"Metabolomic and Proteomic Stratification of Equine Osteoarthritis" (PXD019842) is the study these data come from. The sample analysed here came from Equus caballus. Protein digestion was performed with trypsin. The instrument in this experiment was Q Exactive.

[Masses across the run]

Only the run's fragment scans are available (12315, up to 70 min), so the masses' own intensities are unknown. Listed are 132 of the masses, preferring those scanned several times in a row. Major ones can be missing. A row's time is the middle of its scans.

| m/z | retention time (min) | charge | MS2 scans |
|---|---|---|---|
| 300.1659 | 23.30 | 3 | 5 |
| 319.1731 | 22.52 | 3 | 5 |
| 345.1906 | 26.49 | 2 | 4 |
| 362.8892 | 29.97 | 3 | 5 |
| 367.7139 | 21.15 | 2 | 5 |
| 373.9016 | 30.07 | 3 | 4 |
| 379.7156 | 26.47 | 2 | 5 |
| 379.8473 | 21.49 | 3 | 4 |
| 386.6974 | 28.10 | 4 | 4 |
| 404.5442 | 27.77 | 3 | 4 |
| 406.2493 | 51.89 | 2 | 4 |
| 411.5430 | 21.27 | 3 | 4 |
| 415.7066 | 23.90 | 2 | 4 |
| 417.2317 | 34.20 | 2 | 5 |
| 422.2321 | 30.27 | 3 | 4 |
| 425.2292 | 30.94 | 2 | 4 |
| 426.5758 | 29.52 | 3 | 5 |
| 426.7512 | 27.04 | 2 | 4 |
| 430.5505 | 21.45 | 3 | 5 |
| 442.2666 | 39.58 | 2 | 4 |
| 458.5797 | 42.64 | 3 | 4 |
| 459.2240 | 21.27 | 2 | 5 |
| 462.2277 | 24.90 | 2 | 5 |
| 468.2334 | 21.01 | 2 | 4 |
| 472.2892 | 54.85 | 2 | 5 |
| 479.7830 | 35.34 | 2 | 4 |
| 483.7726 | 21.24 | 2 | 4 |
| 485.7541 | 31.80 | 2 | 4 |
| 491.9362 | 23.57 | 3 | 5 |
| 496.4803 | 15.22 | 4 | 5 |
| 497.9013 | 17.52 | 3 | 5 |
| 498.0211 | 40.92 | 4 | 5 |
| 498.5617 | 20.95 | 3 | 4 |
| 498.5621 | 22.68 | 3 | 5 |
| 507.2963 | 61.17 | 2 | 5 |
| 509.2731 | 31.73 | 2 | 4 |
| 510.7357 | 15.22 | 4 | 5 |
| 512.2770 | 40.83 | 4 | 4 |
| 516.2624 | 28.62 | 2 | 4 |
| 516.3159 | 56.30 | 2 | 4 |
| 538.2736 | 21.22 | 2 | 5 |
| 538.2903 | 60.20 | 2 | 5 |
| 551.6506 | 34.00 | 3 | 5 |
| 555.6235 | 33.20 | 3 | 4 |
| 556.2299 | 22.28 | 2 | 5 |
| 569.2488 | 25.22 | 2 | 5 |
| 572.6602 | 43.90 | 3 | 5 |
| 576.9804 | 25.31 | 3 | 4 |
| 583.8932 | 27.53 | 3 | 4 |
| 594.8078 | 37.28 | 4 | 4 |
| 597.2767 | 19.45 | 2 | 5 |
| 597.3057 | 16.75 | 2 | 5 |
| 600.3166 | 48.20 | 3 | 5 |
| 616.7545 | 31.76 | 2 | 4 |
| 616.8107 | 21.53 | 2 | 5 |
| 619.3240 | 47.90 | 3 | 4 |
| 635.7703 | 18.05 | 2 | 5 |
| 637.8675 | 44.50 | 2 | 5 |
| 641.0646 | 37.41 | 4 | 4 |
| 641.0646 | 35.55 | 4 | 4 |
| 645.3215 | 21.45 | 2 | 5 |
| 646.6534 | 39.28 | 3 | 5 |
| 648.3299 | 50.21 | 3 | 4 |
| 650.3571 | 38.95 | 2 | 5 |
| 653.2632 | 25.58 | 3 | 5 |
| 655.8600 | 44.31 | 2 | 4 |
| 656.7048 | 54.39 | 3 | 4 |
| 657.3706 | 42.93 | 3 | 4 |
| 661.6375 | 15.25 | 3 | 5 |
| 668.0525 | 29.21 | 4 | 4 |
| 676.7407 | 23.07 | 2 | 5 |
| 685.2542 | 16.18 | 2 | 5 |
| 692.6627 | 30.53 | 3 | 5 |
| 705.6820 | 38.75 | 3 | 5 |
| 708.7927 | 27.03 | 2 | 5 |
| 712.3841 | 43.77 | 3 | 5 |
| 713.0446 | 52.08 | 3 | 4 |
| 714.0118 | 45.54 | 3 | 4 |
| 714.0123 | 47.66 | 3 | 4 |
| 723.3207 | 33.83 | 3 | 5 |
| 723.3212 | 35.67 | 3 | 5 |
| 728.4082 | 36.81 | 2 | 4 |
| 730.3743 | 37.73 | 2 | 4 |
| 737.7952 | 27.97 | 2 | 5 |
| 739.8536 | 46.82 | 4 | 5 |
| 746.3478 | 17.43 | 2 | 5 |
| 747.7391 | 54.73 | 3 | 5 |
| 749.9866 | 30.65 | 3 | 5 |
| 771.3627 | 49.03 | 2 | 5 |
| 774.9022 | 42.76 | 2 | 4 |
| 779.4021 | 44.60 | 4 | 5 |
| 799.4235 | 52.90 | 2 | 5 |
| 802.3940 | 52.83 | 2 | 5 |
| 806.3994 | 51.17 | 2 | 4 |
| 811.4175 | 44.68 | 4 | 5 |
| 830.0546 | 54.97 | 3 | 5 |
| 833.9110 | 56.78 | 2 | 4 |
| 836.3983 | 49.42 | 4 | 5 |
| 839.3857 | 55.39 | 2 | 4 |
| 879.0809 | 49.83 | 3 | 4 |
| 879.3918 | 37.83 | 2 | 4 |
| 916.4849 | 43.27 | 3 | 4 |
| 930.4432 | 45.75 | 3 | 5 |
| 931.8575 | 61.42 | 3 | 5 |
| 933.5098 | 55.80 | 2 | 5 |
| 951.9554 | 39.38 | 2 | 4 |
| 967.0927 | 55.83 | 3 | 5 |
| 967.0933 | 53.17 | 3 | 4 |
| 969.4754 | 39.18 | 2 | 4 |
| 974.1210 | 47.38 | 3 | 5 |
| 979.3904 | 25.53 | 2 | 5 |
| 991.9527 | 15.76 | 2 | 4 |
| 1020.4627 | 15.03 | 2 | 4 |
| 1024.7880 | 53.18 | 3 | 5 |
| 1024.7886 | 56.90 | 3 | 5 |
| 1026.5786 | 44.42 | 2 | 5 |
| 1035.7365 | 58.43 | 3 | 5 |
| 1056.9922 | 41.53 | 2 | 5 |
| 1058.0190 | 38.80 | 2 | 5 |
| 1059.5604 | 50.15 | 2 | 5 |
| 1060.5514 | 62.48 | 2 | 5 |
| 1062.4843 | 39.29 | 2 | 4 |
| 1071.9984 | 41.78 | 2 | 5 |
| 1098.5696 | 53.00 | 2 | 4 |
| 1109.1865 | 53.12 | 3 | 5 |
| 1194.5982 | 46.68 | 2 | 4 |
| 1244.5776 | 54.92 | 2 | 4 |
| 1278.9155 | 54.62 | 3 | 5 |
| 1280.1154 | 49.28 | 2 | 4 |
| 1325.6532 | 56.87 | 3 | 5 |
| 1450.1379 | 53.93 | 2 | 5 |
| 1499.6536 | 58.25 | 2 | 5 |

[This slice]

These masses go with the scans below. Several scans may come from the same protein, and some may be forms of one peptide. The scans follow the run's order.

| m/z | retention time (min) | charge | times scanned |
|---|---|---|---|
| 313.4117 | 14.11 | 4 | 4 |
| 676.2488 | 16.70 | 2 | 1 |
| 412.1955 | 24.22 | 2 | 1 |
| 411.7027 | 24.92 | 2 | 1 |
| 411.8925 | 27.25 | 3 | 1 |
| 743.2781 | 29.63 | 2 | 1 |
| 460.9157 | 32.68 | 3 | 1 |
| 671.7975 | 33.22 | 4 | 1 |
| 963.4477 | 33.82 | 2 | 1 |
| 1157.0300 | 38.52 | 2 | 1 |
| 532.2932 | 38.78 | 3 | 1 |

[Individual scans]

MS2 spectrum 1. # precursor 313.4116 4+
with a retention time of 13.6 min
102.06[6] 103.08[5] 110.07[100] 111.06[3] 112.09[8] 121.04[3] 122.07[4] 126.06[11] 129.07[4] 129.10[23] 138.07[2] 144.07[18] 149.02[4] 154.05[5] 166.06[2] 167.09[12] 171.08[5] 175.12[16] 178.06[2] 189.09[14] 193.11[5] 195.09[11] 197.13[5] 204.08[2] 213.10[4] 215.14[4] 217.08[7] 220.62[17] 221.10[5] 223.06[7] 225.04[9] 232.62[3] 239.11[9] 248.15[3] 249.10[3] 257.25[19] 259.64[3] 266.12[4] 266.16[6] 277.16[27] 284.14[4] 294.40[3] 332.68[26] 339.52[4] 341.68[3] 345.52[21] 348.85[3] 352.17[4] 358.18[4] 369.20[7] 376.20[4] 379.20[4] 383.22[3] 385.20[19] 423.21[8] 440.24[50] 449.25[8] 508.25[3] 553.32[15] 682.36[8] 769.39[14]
What it could be:
1. DTHKSEIAH[Carbamidomethyl]R, fairly confident, 90%
Source protein: Albumin (ALB, P35747)
Interpreted peaks:
102.06  immonium E
110.07  immonium H
112.09  immonium R-NH3
175.12  y1
189.09  a2
217.08  b2
220.62  y3++
221.10  int TH-H2O
232.62  b4-H2O++
239.11  int TH
266.12  int AH[Carbamidomethyl]
266.16  int HK
277.16  y4++
332.68  y5-H2O++
341.68  y5++
345.52  y8+++
352.17  y2-NH3
369.20  y2
376.20  y6-H2O++
379.20  y9+++
385.20  y6++
423.21  y3-NH3
440.24  y3
449.25  y7++
508.25  int EIAH[Carbamidomethyl]
553.32  y4
682.36  y5
769.39  y6

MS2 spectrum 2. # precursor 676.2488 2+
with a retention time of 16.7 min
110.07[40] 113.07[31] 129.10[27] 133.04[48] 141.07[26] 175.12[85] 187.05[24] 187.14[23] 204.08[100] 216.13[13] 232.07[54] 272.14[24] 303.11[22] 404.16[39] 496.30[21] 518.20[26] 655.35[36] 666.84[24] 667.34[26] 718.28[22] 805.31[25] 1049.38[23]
What it could be:
1. C[Carbamidomethyl]AADESAENC[Carbamidomethyl]D[Dehydrated]K, fairly confident, 90%
Source protein: Albumin (ALB, P35747)
Interpreted peaks:
129.10  y1-H2O
133.04  a1
204.08  a2
232.07  b2
303.11  b3
404.16  y3
518.20  y4
718.28  y6
805.31  y7
1049.38  y9

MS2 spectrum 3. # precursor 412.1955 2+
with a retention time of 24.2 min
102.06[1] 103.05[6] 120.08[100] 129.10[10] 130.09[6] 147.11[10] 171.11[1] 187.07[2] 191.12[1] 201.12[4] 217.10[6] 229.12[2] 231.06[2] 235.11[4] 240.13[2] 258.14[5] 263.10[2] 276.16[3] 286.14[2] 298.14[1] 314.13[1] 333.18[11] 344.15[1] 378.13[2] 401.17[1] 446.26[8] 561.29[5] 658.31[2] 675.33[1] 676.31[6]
What it could be:
1. FN[Deamidated]DLGEK, confident, 98%
Source protein: Albumin (ALB, P35747)
Interpreted peaks:
102.06  immonium E
120.08  immonium F
129.10  y1-H2O
130.09  y1-NH3
147.11  y1
171.11  int LG
187.07  int GE
201.12  int DL-CO
229.12  int DL
231.06  int N[Deamidated]D
235.11  a2
258.14  y2-H2O
263.10  b2
276.16  y2
286.14  int DLG
333.18  y3
344.15  int N[Deamidated]DL
378.13  b3
401.17  int N[Deamidated]DLG
446.26  y4
561.29  y5
658.31  y6-H2O
676.31  y6

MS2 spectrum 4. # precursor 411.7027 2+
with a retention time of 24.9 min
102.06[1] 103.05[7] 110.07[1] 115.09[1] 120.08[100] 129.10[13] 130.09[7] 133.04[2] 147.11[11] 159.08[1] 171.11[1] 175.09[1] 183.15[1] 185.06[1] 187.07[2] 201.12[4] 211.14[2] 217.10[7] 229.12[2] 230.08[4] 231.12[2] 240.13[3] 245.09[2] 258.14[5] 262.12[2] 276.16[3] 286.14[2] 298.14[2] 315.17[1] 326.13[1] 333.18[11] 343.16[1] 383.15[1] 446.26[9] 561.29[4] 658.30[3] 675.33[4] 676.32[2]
Relative to scan 3, this peptide measures about 0.99 Da lighter. The peaks in common include that scan's y1, y2, y3, y4 and y5. Shifted by that mass: scan 3's b2 to 262.12, y6 to 675.33.
What it could be:
1. FNDLGEK, confident, 99%
Source protein: Albumin (ALB, P35747)
Interpreted peaks:
102.06  immonium E
120.08  immonium F
129.10  y1-H2O
130.09  y1-NH3
147.11  y1
159.08  int GE-CO
171.11  int LG
187.07  int GE
201.12  int DL-CO
229.12  int DL
230.08  int ND
245.09  b2-NH3
258.14  y2-H2O
262.12  b2
276.16  y2
286.14  int DLG
315.17  y3-H2O
333.18  y3
343.16  int NDL
446.26  y4
561.29  y5
658.30  y6-NH3
675.33  y6

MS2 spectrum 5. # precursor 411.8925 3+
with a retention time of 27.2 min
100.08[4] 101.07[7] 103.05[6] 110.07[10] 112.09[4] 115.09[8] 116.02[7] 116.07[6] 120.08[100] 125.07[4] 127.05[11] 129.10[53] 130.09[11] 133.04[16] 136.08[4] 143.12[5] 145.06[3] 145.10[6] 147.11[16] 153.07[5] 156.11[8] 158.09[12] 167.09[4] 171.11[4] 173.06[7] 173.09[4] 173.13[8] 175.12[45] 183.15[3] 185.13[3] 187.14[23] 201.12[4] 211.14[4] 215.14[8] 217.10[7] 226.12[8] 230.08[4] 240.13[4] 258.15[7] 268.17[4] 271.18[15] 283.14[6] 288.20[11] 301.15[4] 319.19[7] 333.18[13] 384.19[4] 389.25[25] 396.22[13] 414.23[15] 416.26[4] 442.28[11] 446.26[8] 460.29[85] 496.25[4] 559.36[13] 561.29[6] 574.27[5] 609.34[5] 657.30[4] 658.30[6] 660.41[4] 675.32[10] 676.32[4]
What it could be:
1. GDKLC[Carbamidomethyl]TVATLR, confident, 99%
Source protein: Albumin (ALB, P35747)
Interpreted peaks:
112.09  immonium R-NH3
133.04  immonium C(cam)
145.06  a2
158.09  y1-NH3
173.06  b2
175.12  y1
271.18  y2-NH3
283.14  b3-H2O
288.20  y2
301.15  b3
389.25  y3
396.22  b4-H2O
414.23  b4
442.28  y4-H2O
460.29  y4
559.36  y5
574.27  b5
657.30  b6-H2O
660.41  y6

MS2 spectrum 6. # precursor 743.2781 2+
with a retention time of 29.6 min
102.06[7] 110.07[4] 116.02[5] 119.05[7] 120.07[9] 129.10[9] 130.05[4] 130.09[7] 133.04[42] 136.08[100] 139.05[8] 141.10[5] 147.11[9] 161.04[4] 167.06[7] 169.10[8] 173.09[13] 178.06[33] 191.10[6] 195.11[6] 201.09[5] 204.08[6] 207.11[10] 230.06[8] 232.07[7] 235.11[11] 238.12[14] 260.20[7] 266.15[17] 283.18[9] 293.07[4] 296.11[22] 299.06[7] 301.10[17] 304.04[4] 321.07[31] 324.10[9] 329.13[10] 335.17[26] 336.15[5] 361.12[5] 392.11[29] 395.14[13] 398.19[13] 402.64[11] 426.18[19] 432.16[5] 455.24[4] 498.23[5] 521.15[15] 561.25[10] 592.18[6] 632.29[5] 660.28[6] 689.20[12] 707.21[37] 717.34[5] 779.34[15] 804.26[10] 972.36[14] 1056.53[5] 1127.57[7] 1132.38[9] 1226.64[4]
What it could be:
1. C[Carbamidomethyl]C[Carbamidomethyl]AEADPPAC[Carbamidomethyl]YAT, confident, 99%
Source protein: a variant or close relative of Albumin (ALB, P35747)
Interpreted peaks:
102.06  y1-H2O
120.07  y1
133.04  a1
136.08  immonium Y
141.10  int PA-CO
169.10  int PA
173.09  y2-H2O
191.10  y2
195.11  int PP
201.09  int AE
204.08  int C[Carbamidomethyl]A-CO
207.11  int YA-CO
232.07  int C[Carbamidomethyl]A
235.11  int YA
266.15  int PPA
293.07  a2
296.11  int C[Carbamidomethyl]Y-CO
321.07  b2
324.10  int C[Carbamidomethyl]Y
329.13  int PAC[Carbamidomethyl]
336.15  y3-H2O
361.12  int C[Carbamidomethyl]AE
392.11  b3
395.14  int AC[Carbamidomethyl]Y
426.18  int PPAC[Carbamidomethyl]
432.16  int C[Carbamidomethyl]AEA
521.15  b4
592.18  b5
660.28  int PPAC[Carbamidomethyl]YA
689.20  b6-H2O
707.21  b6
779.34  y7
804.26  b7
972.36  b9
1132.38  b10

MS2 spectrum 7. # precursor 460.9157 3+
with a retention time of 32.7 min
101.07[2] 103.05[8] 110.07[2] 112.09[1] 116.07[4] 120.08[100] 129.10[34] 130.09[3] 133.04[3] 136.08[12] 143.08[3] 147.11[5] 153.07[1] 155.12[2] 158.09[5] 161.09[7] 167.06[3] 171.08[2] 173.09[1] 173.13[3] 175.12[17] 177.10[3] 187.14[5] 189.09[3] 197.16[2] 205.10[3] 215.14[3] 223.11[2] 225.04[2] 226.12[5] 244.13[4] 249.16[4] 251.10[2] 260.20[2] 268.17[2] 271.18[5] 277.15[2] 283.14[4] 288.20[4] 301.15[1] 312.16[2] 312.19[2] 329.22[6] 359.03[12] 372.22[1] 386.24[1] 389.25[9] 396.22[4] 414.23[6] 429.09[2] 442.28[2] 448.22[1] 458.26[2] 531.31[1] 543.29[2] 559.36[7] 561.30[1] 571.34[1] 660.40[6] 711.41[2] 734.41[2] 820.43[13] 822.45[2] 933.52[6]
Compared with scan 5, this peptide measures about 147.07 Da heavier. Recurring here: that scan's y1, y2, y3, y5 and y6. Moved by the same mass: that scan's b3 to 448.22 (b4 here), b4 to 561.30 (b5 here).
What it could be:
1. FGDKLC[Carbamidomethyl]TVATLR, confident, 99%
Source protein: Albumin (ALB, P35747)
Interpreted peaks:
112.09  immonium R-NH3
120.08  immonium F
133.04  immonium C(cam)
158.09  y1-NH3
173.09  int AT
175.12  y1
177.10  a2
187.14  int TL-CO
205.10  b2
215.14  int TL
244.13  int DK
271.18  y2-NH3
288.20  y2
301.15  int GDK
372.22  y3-NH3
389.25  y3
414.23  int GDKL
442.28  y4-H2O
448.22  b4
458.26  y8-H2O++
531.31  y9++
543.29  b5-H2O
559.36  y5
561.30  b5
660.40  y6
820.43  y7
933.52  y8

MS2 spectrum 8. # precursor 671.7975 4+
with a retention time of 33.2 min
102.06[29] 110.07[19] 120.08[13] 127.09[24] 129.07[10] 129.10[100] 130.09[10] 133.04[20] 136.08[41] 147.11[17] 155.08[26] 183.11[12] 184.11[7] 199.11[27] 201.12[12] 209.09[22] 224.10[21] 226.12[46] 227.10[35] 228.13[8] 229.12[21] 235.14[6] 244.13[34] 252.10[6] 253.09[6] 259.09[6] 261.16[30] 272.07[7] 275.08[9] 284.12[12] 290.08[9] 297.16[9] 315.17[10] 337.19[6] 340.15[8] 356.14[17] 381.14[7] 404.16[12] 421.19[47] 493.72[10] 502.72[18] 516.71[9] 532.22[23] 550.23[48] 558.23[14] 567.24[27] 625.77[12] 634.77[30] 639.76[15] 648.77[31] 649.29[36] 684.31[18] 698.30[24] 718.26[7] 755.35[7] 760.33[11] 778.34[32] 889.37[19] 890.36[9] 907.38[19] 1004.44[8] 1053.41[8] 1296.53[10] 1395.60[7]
What it could be:
1. DKATFGC[Carbamidomethyl]HDTYVLDGPEEVEC[Carbamidomethyl]NK, confident, 99%
Source protein: Beta-2-glycoprotein 1 (APOH, F6Z041)
Interpreted peaks:
102.06  immonium E
110.07  immonium H
120.08  immonium F
127.09  int GP-CO
129.10  y1-H2O
130.09  y1-NH3
133.04  immonium C(cam)
136.08  immonium Y
147.11  y1
155.08  int GP
201.12  int LD-CO
226.12  b2-H2O
227.10  b2-NH3
229.12  int LD
244.13  b2
253.09  int HD
259.09  int EE
261.16  y2
272.07  int EC[Carbamidomethyl]-H2O
275.08  int C[Carbamidomethyl]N
284.12  int GPE
290.08  int EC[Carbamidomethyl]
297.16  b3-H2O
315.17  b3
356.14  int PEE
404.16  y3-NH3
421.19  y3
493.72  y8-H2O++
502.72  y8++
516.71  b9++
532.22  y4-H2O
550.23  y4
558.23  b10-H2O++
567.24  b10++
639.76  b11-H2O++
648.77  b11++
649.29  y5
698.30  b12++
760.33  y6-H2O
778.34  y6
889.37  y7-H2O
890.36  y7-NH3
907.38  y7
1004.44  y8
1296.53  b11
1395.60  b12

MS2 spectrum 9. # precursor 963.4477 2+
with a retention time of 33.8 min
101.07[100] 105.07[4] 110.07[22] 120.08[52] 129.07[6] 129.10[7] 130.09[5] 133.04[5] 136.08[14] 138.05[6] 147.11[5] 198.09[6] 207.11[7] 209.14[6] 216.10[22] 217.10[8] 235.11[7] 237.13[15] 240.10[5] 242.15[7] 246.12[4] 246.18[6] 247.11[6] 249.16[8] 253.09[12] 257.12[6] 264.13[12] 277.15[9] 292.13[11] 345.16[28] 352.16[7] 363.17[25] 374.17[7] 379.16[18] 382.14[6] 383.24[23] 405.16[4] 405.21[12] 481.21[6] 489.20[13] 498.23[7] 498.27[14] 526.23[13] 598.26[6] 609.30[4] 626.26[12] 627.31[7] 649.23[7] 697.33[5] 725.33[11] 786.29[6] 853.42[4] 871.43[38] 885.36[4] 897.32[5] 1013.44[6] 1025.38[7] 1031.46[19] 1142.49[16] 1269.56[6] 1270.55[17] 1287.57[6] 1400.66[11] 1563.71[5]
What it could be:
1. FSQYLQQC[Carbamidomethyl]PFEDHVK, confident, 99%
Source protein: Albumin (ALB, P35747)
Interpreted peaks:
101.07  immonium Q
110.07  immonium H
120.08  immonium F
129.10  y1-H2O
130.09  y1-NH3
133.04  immonium C(cam)
136.08  immonium Y
147.11  y1
198.09  int SQ-H2O
207.11  a2
209.14  int HV-CO
216.10  int SQ
217.10  b2-H2O
235.11  b2
237.13  int HV
242.15  int LQ
246.18  y2
249.16  int YL-CO
253.09  int DH
257.12  int QQ
264.13  int QY-CO
277.15  int YL
292.13  int QY
345.16  b3-H2O
352.16  int DHV
363.17  b3
374.17  int PFE
379.16  int SQY
382.14  int EDH
383.24  y3
405.16  int C[Carbamidomethyl]PF
405.21  int QYL
481.21  int EDHV
489.20  int PFED
498.23  a4
498.27  y4
526.23  b4
609.30  y5-H2O
626.26  int PFEDH
627.31  y5
725.33  int PFEDHV
853.42  y7-H2O
871.43  y7
1031.46  y8
1142.49  y9-NH3
1269.56  y10-H2O
1270.55  y10-NH3
1287.57  y10
1400.66  y11
1563.71  y12

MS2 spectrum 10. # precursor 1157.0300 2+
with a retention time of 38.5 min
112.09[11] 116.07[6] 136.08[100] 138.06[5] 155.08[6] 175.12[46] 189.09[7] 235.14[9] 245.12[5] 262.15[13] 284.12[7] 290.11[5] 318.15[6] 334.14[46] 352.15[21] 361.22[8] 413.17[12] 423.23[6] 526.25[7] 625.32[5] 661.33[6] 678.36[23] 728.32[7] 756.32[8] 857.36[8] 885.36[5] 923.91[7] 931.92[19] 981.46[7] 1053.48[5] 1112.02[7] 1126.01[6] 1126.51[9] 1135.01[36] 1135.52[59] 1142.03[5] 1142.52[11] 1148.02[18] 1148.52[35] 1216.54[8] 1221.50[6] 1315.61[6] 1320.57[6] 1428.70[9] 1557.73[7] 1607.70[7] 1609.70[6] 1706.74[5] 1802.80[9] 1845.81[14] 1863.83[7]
What it could be:
1. TSYVPGEEIVYSC[Carbamidomethyl]QPGYVSR with a sodium ion in place of a proton (+21.982 Da); the site is not settled, fairly confident, 90%
Source protein: Beta-2-glycoprotein 1 (APOH, F6Z041)
Interpreted peaks:
112.09  immonium R-NH3
136.08  immonium Y
155.08  int PG
175.12  y1
189.09  b2
245.12  y2-NH3
262.15  y2
318.15  int PGY
334.14  b3-H2O
352.15  b3
361.22  y3
661.33  y6-NH3
678.36  y6
728.32  a7
756.32  b7
857.36  a8
885.36  b8
931.92  y16++
981.46  y17++
1053.48  y9
1148.02  precursor-H2O++
1148.52  precursor-NH3++
1216.54  y10
1315.61  y11
1428.70  y12
1557.73  y13
1845.81  y16-NH3

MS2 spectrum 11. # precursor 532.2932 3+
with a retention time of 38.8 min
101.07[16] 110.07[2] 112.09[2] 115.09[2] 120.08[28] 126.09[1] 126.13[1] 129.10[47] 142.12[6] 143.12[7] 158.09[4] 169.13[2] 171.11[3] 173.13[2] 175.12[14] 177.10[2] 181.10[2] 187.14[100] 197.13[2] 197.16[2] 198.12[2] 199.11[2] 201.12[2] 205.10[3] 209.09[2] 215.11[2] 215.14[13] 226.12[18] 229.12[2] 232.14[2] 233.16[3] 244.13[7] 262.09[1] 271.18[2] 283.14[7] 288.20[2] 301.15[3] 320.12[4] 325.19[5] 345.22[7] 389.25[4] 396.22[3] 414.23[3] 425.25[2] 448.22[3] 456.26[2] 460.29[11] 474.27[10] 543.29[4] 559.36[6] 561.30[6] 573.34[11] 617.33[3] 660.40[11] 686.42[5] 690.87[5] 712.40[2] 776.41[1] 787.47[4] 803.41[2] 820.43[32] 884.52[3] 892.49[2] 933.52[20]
Compared with scan 7, this peptide measures about 214.13 Da heavier. Recurring here: scan 7's y1, y2, y3, y5, y6, y7 and y8.
What it could be:
1. TLFGDKLC[Carbamidomethyl]TVATLR, confident, 99%
Source protein: Albumin (ALB, P35747)
Interpreted peaks:
112.09  immonium R-NH3
120.08  immonium F
143.12  int VA-CO
158.09  y1-NH3
171.11  int VA
173.13  int TV-CO
175.12  y1
177.10  int FG-CO
187.14  a2
197.13  b2-H2O
201.12  int TV
205.10  int FG
215.14  b2
244.13  int DK
262.09  int C[Carbamidomethyl]T
271.18  y2-NH3
288.20  y2
301.15  int GDK
320.12  int FGD
389.25  y3
414.23  int GDKL
448.22  int FGDK
460.29  y4
559.36  y5
617.33  y11++
660.40  y6
690.87  y12++
803.41  y7-NH3
820.43  y7
933.52  y8

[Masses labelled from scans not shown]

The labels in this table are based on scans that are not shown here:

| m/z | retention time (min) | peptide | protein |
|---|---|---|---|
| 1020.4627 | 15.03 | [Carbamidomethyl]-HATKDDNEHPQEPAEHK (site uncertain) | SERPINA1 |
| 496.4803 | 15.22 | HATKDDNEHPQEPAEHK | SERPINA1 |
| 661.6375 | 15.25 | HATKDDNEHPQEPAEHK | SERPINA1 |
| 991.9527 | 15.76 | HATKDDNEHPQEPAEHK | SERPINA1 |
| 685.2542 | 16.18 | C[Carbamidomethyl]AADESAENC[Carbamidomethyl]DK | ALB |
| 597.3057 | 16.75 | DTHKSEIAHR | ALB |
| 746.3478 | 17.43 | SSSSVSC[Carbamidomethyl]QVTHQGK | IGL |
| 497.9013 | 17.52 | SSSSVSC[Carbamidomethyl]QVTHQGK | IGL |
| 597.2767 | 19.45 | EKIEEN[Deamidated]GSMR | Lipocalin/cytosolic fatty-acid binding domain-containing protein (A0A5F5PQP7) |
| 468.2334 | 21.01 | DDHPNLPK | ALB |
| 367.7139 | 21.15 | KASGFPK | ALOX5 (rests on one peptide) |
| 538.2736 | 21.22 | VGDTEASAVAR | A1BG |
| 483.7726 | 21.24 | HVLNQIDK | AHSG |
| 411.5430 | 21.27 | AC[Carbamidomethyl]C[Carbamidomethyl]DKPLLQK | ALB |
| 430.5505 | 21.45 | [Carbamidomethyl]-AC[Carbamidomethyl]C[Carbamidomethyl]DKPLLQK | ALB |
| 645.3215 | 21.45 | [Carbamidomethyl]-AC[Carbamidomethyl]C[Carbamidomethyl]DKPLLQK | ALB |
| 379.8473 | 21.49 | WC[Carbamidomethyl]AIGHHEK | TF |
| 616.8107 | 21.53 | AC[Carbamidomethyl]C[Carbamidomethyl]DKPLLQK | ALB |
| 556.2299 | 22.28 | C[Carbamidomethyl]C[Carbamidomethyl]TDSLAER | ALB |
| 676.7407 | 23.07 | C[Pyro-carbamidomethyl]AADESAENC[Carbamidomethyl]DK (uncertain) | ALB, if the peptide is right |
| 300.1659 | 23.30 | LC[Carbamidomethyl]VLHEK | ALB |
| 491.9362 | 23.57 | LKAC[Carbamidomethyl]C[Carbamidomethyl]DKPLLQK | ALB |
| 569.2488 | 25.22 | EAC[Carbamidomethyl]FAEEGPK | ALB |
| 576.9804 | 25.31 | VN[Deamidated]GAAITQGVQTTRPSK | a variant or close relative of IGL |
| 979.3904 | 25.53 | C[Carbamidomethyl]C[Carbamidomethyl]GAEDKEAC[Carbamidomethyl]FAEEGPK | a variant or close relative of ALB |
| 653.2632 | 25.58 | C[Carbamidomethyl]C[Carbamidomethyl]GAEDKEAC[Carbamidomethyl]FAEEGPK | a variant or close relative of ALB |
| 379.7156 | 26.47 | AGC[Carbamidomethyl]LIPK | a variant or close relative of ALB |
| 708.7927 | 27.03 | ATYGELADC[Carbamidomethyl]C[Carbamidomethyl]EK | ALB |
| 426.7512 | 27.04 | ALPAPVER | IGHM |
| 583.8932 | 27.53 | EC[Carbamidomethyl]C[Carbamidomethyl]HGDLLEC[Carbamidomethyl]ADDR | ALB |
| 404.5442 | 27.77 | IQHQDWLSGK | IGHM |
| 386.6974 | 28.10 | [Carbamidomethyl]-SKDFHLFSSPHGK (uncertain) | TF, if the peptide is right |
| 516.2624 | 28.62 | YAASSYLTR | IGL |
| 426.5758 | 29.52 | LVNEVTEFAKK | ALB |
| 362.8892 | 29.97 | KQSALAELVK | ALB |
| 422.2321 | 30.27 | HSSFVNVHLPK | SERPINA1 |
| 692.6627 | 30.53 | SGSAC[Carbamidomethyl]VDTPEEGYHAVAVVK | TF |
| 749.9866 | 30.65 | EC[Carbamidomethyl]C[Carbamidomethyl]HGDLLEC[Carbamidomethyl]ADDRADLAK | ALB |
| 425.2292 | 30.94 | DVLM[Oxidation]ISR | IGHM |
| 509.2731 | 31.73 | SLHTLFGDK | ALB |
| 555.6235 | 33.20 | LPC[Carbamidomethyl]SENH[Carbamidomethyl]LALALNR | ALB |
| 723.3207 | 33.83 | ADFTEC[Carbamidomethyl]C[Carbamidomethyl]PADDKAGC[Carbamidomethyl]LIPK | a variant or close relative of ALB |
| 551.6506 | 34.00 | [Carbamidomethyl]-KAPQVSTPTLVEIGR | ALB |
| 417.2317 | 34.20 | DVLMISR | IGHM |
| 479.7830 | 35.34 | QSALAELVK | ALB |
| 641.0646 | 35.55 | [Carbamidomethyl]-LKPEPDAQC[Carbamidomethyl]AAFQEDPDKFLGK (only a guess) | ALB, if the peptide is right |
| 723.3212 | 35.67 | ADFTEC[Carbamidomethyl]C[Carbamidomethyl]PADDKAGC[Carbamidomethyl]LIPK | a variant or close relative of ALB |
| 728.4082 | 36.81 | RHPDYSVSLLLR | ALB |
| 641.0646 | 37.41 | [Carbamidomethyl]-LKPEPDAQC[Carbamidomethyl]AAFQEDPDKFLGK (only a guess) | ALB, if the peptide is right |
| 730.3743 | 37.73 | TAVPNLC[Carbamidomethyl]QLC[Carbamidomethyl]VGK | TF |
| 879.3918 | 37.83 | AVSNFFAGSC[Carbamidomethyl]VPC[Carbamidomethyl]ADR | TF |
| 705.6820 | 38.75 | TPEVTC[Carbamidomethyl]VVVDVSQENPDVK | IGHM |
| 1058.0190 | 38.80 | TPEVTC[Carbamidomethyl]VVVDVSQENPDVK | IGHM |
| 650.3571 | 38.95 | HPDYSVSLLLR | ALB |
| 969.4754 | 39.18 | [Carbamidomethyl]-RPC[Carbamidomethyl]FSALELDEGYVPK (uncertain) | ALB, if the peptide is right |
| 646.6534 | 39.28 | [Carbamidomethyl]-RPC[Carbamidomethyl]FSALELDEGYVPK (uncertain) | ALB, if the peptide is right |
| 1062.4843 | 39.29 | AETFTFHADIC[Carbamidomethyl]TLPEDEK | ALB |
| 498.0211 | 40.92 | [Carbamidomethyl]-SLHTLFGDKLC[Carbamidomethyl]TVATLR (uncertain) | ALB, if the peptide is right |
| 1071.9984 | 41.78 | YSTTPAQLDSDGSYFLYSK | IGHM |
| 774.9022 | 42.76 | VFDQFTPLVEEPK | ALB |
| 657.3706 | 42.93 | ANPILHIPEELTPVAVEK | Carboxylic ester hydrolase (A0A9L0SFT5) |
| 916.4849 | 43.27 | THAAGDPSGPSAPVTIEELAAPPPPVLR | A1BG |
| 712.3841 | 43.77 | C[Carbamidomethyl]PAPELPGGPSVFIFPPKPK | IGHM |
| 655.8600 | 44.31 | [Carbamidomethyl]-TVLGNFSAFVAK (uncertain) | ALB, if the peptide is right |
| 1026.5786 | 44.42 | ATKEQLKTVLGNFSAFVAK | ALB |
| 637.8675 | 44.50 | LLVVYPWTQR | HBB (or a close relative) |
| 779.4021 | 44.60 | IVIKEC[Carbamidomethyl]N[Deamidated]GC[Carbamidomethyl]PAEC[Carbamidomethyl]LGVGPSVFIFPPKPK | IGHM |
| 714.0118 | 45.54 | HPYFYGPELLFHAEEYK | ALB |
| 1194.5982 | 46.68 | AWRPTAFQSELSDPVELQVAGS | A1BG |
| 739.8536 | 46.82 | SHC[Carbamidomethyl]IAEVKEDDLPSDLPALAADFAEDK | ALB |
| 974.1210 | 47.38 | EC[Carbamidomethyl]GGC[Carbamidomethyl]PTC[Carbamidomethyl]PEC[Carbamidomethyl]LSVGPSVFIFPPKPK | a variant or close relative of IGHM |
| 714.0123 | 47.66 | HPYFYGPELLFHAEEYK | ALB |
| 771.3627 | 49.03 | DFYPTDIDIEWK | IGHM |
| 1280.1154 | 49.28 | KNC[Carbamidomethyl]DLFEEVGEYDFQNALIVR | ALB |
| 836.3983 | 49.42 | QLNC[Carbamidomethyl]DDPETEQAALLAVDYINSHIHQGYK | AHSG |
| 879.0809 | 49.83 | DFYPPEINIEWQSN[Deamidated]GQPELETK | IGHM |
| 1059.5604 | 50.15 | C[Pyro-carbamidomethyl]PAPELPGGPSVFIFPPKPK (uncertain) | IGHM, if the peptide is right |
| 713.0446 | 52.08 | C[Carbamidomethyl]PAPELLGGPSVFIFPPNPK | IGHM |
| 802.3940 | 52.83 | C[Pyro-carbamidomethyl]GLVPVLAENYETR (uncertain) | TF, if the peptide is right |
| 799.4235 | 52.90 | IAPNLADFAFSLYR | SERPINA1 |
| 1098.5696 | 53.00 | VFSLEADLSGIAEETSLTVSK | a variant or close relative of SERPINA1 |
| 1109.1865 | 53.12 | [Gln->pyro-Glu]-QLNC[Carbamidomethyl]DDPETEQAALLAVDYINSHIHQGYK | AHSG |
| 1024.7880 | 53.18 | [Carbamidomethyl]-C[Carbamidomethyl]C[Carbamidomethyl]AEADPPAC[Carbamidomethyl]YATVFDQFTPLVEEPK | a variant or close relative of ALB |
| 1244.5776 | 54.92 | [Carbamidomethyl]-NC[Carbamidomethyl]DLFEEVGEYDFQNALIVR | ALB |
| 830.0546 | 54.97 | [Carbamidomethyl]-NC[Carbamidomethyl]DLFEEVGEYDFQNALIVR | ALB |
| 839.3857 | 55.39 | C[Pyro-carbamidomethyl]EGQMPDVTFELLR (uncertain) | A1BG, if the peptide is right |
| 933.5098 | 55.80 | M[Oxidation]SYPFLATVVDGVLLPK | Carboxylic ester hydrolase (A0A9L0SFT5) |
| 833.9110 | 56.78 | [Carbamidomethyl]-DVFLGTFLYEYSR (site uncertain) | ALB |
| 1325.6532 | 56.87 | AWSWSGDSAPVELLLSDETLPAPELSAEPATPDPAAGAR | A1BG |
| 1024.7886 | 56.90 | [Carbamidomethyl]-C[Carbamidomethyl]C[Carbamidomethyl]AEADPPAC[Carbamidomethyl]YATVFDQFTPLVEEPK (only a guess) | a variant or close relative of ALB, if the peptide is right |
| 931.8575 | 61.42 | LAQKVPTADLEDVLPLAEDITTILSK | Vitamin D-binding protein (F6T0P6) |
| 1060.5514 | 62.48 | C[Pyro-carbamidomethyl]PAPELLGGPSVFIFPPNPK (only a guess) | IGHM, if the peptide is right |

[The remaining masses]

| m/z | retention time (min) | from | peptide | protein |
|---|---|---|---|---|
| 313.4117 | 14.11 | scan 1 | DTHKSEIAH[Carbamidomethyl]R | ALB |
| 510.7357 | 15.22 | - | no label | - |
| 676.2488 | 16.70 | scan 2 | C[Carbamidomethyl]AADESAENC[Carbamidomethyl]D[Dehydrated]K | ALB |
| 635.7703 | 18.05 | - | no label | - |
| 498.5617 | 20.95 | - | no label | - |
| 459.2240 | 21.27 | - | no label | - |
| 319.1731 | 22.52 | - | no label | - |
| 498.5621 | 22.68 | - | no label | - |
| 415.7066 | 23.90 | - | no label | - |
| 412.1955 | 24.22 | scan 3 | FN[Deamidated]DLGEK | ALB |
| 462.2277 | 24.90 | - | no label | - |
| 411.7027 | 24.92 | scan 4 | FNDLGEK | ALB |
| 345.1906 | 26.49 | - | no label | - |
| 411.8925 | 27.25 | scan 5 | GDKLC[Carbamidomethyl]TVATLR | ALB |
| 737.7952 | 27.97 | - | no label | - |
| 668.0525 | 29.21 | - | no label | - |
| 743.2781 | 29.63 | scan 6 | C[Carbamidomethyl]C[Carbamidomethyl]AEADPPAC[Carbamidomethyl]YAT | a variant or close relative of ALB |
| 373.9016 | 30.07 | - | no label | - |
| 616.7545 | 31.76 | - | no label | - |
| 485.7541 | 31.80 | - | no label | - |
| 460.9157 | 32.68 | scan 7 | FGDKLC[Carbamidomethyl]TVATLR | ALB |
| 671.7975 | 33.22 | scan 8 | DKATFGC[Carbamidomethyl]HDTYVLDGPEEVEC[Carbamidomethyl]NK | APOH |
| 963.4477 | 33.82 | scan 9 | FSQYLQQC[Carbamidomethyl]PFEDHVK | ALB |
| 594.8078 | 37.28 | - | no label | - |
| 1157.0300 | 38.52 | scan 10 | TSYVPGEEIVYSC[Carbamidomethyl]QPGYVSR with a sodium ion in place of a proton (+21.982 Da) (unlocalised) | APOH |
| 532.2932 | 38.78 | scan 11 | TLFGDKLC[Carbamidomethyl]TVATLR | ALB |
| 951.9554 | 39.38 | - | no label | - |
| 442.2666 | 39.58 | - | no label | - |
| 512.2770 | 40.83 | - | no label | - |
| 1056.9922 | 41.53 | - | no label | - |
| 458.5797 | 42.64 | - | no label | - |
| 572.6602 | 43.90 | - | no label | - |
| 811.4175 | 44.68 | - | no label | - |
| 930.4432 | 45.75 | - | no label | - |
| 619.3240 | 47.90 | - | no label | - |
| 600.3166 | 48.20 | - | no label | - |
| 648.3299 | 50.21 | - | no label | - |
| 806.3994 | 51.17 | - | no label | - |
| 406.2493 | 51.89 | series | likely a PEG-type polymer or detergent, one of a series 44.026 Da apart in neutral mass | - |
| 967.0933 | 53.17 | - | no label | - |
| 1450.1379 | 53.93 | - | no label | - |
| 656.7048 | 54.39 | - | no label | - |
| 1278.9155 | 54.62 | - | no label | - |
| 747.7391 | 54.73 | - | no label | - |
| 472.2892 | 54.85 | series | likely a PEG-type polymer or detergent, one of a series 44.026 Da apart in neutral mass | - |
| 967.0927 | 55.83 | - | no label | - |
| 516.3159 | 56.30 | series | likely a PEG-type polymer or detergent, one of a series 44.026 Da apart in neutral mass | - |
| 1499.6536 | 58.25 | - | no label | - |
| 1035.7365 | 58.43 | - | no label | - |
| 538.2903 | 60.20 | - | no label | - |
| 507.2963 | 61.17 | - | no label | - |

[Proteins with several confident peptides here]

- Scans 1, 2, 3, 4, 5, 6, 7, 9 and 11: 8 peptides of Albumin (ALB, P35747) or of its close relatives.
- Scans 8 and 10: 2 peptides of Beta-2-glycoprotein 1 (APOH, F6Z041). These scans cover residues 39-58 and 228-250 of its 345 residues.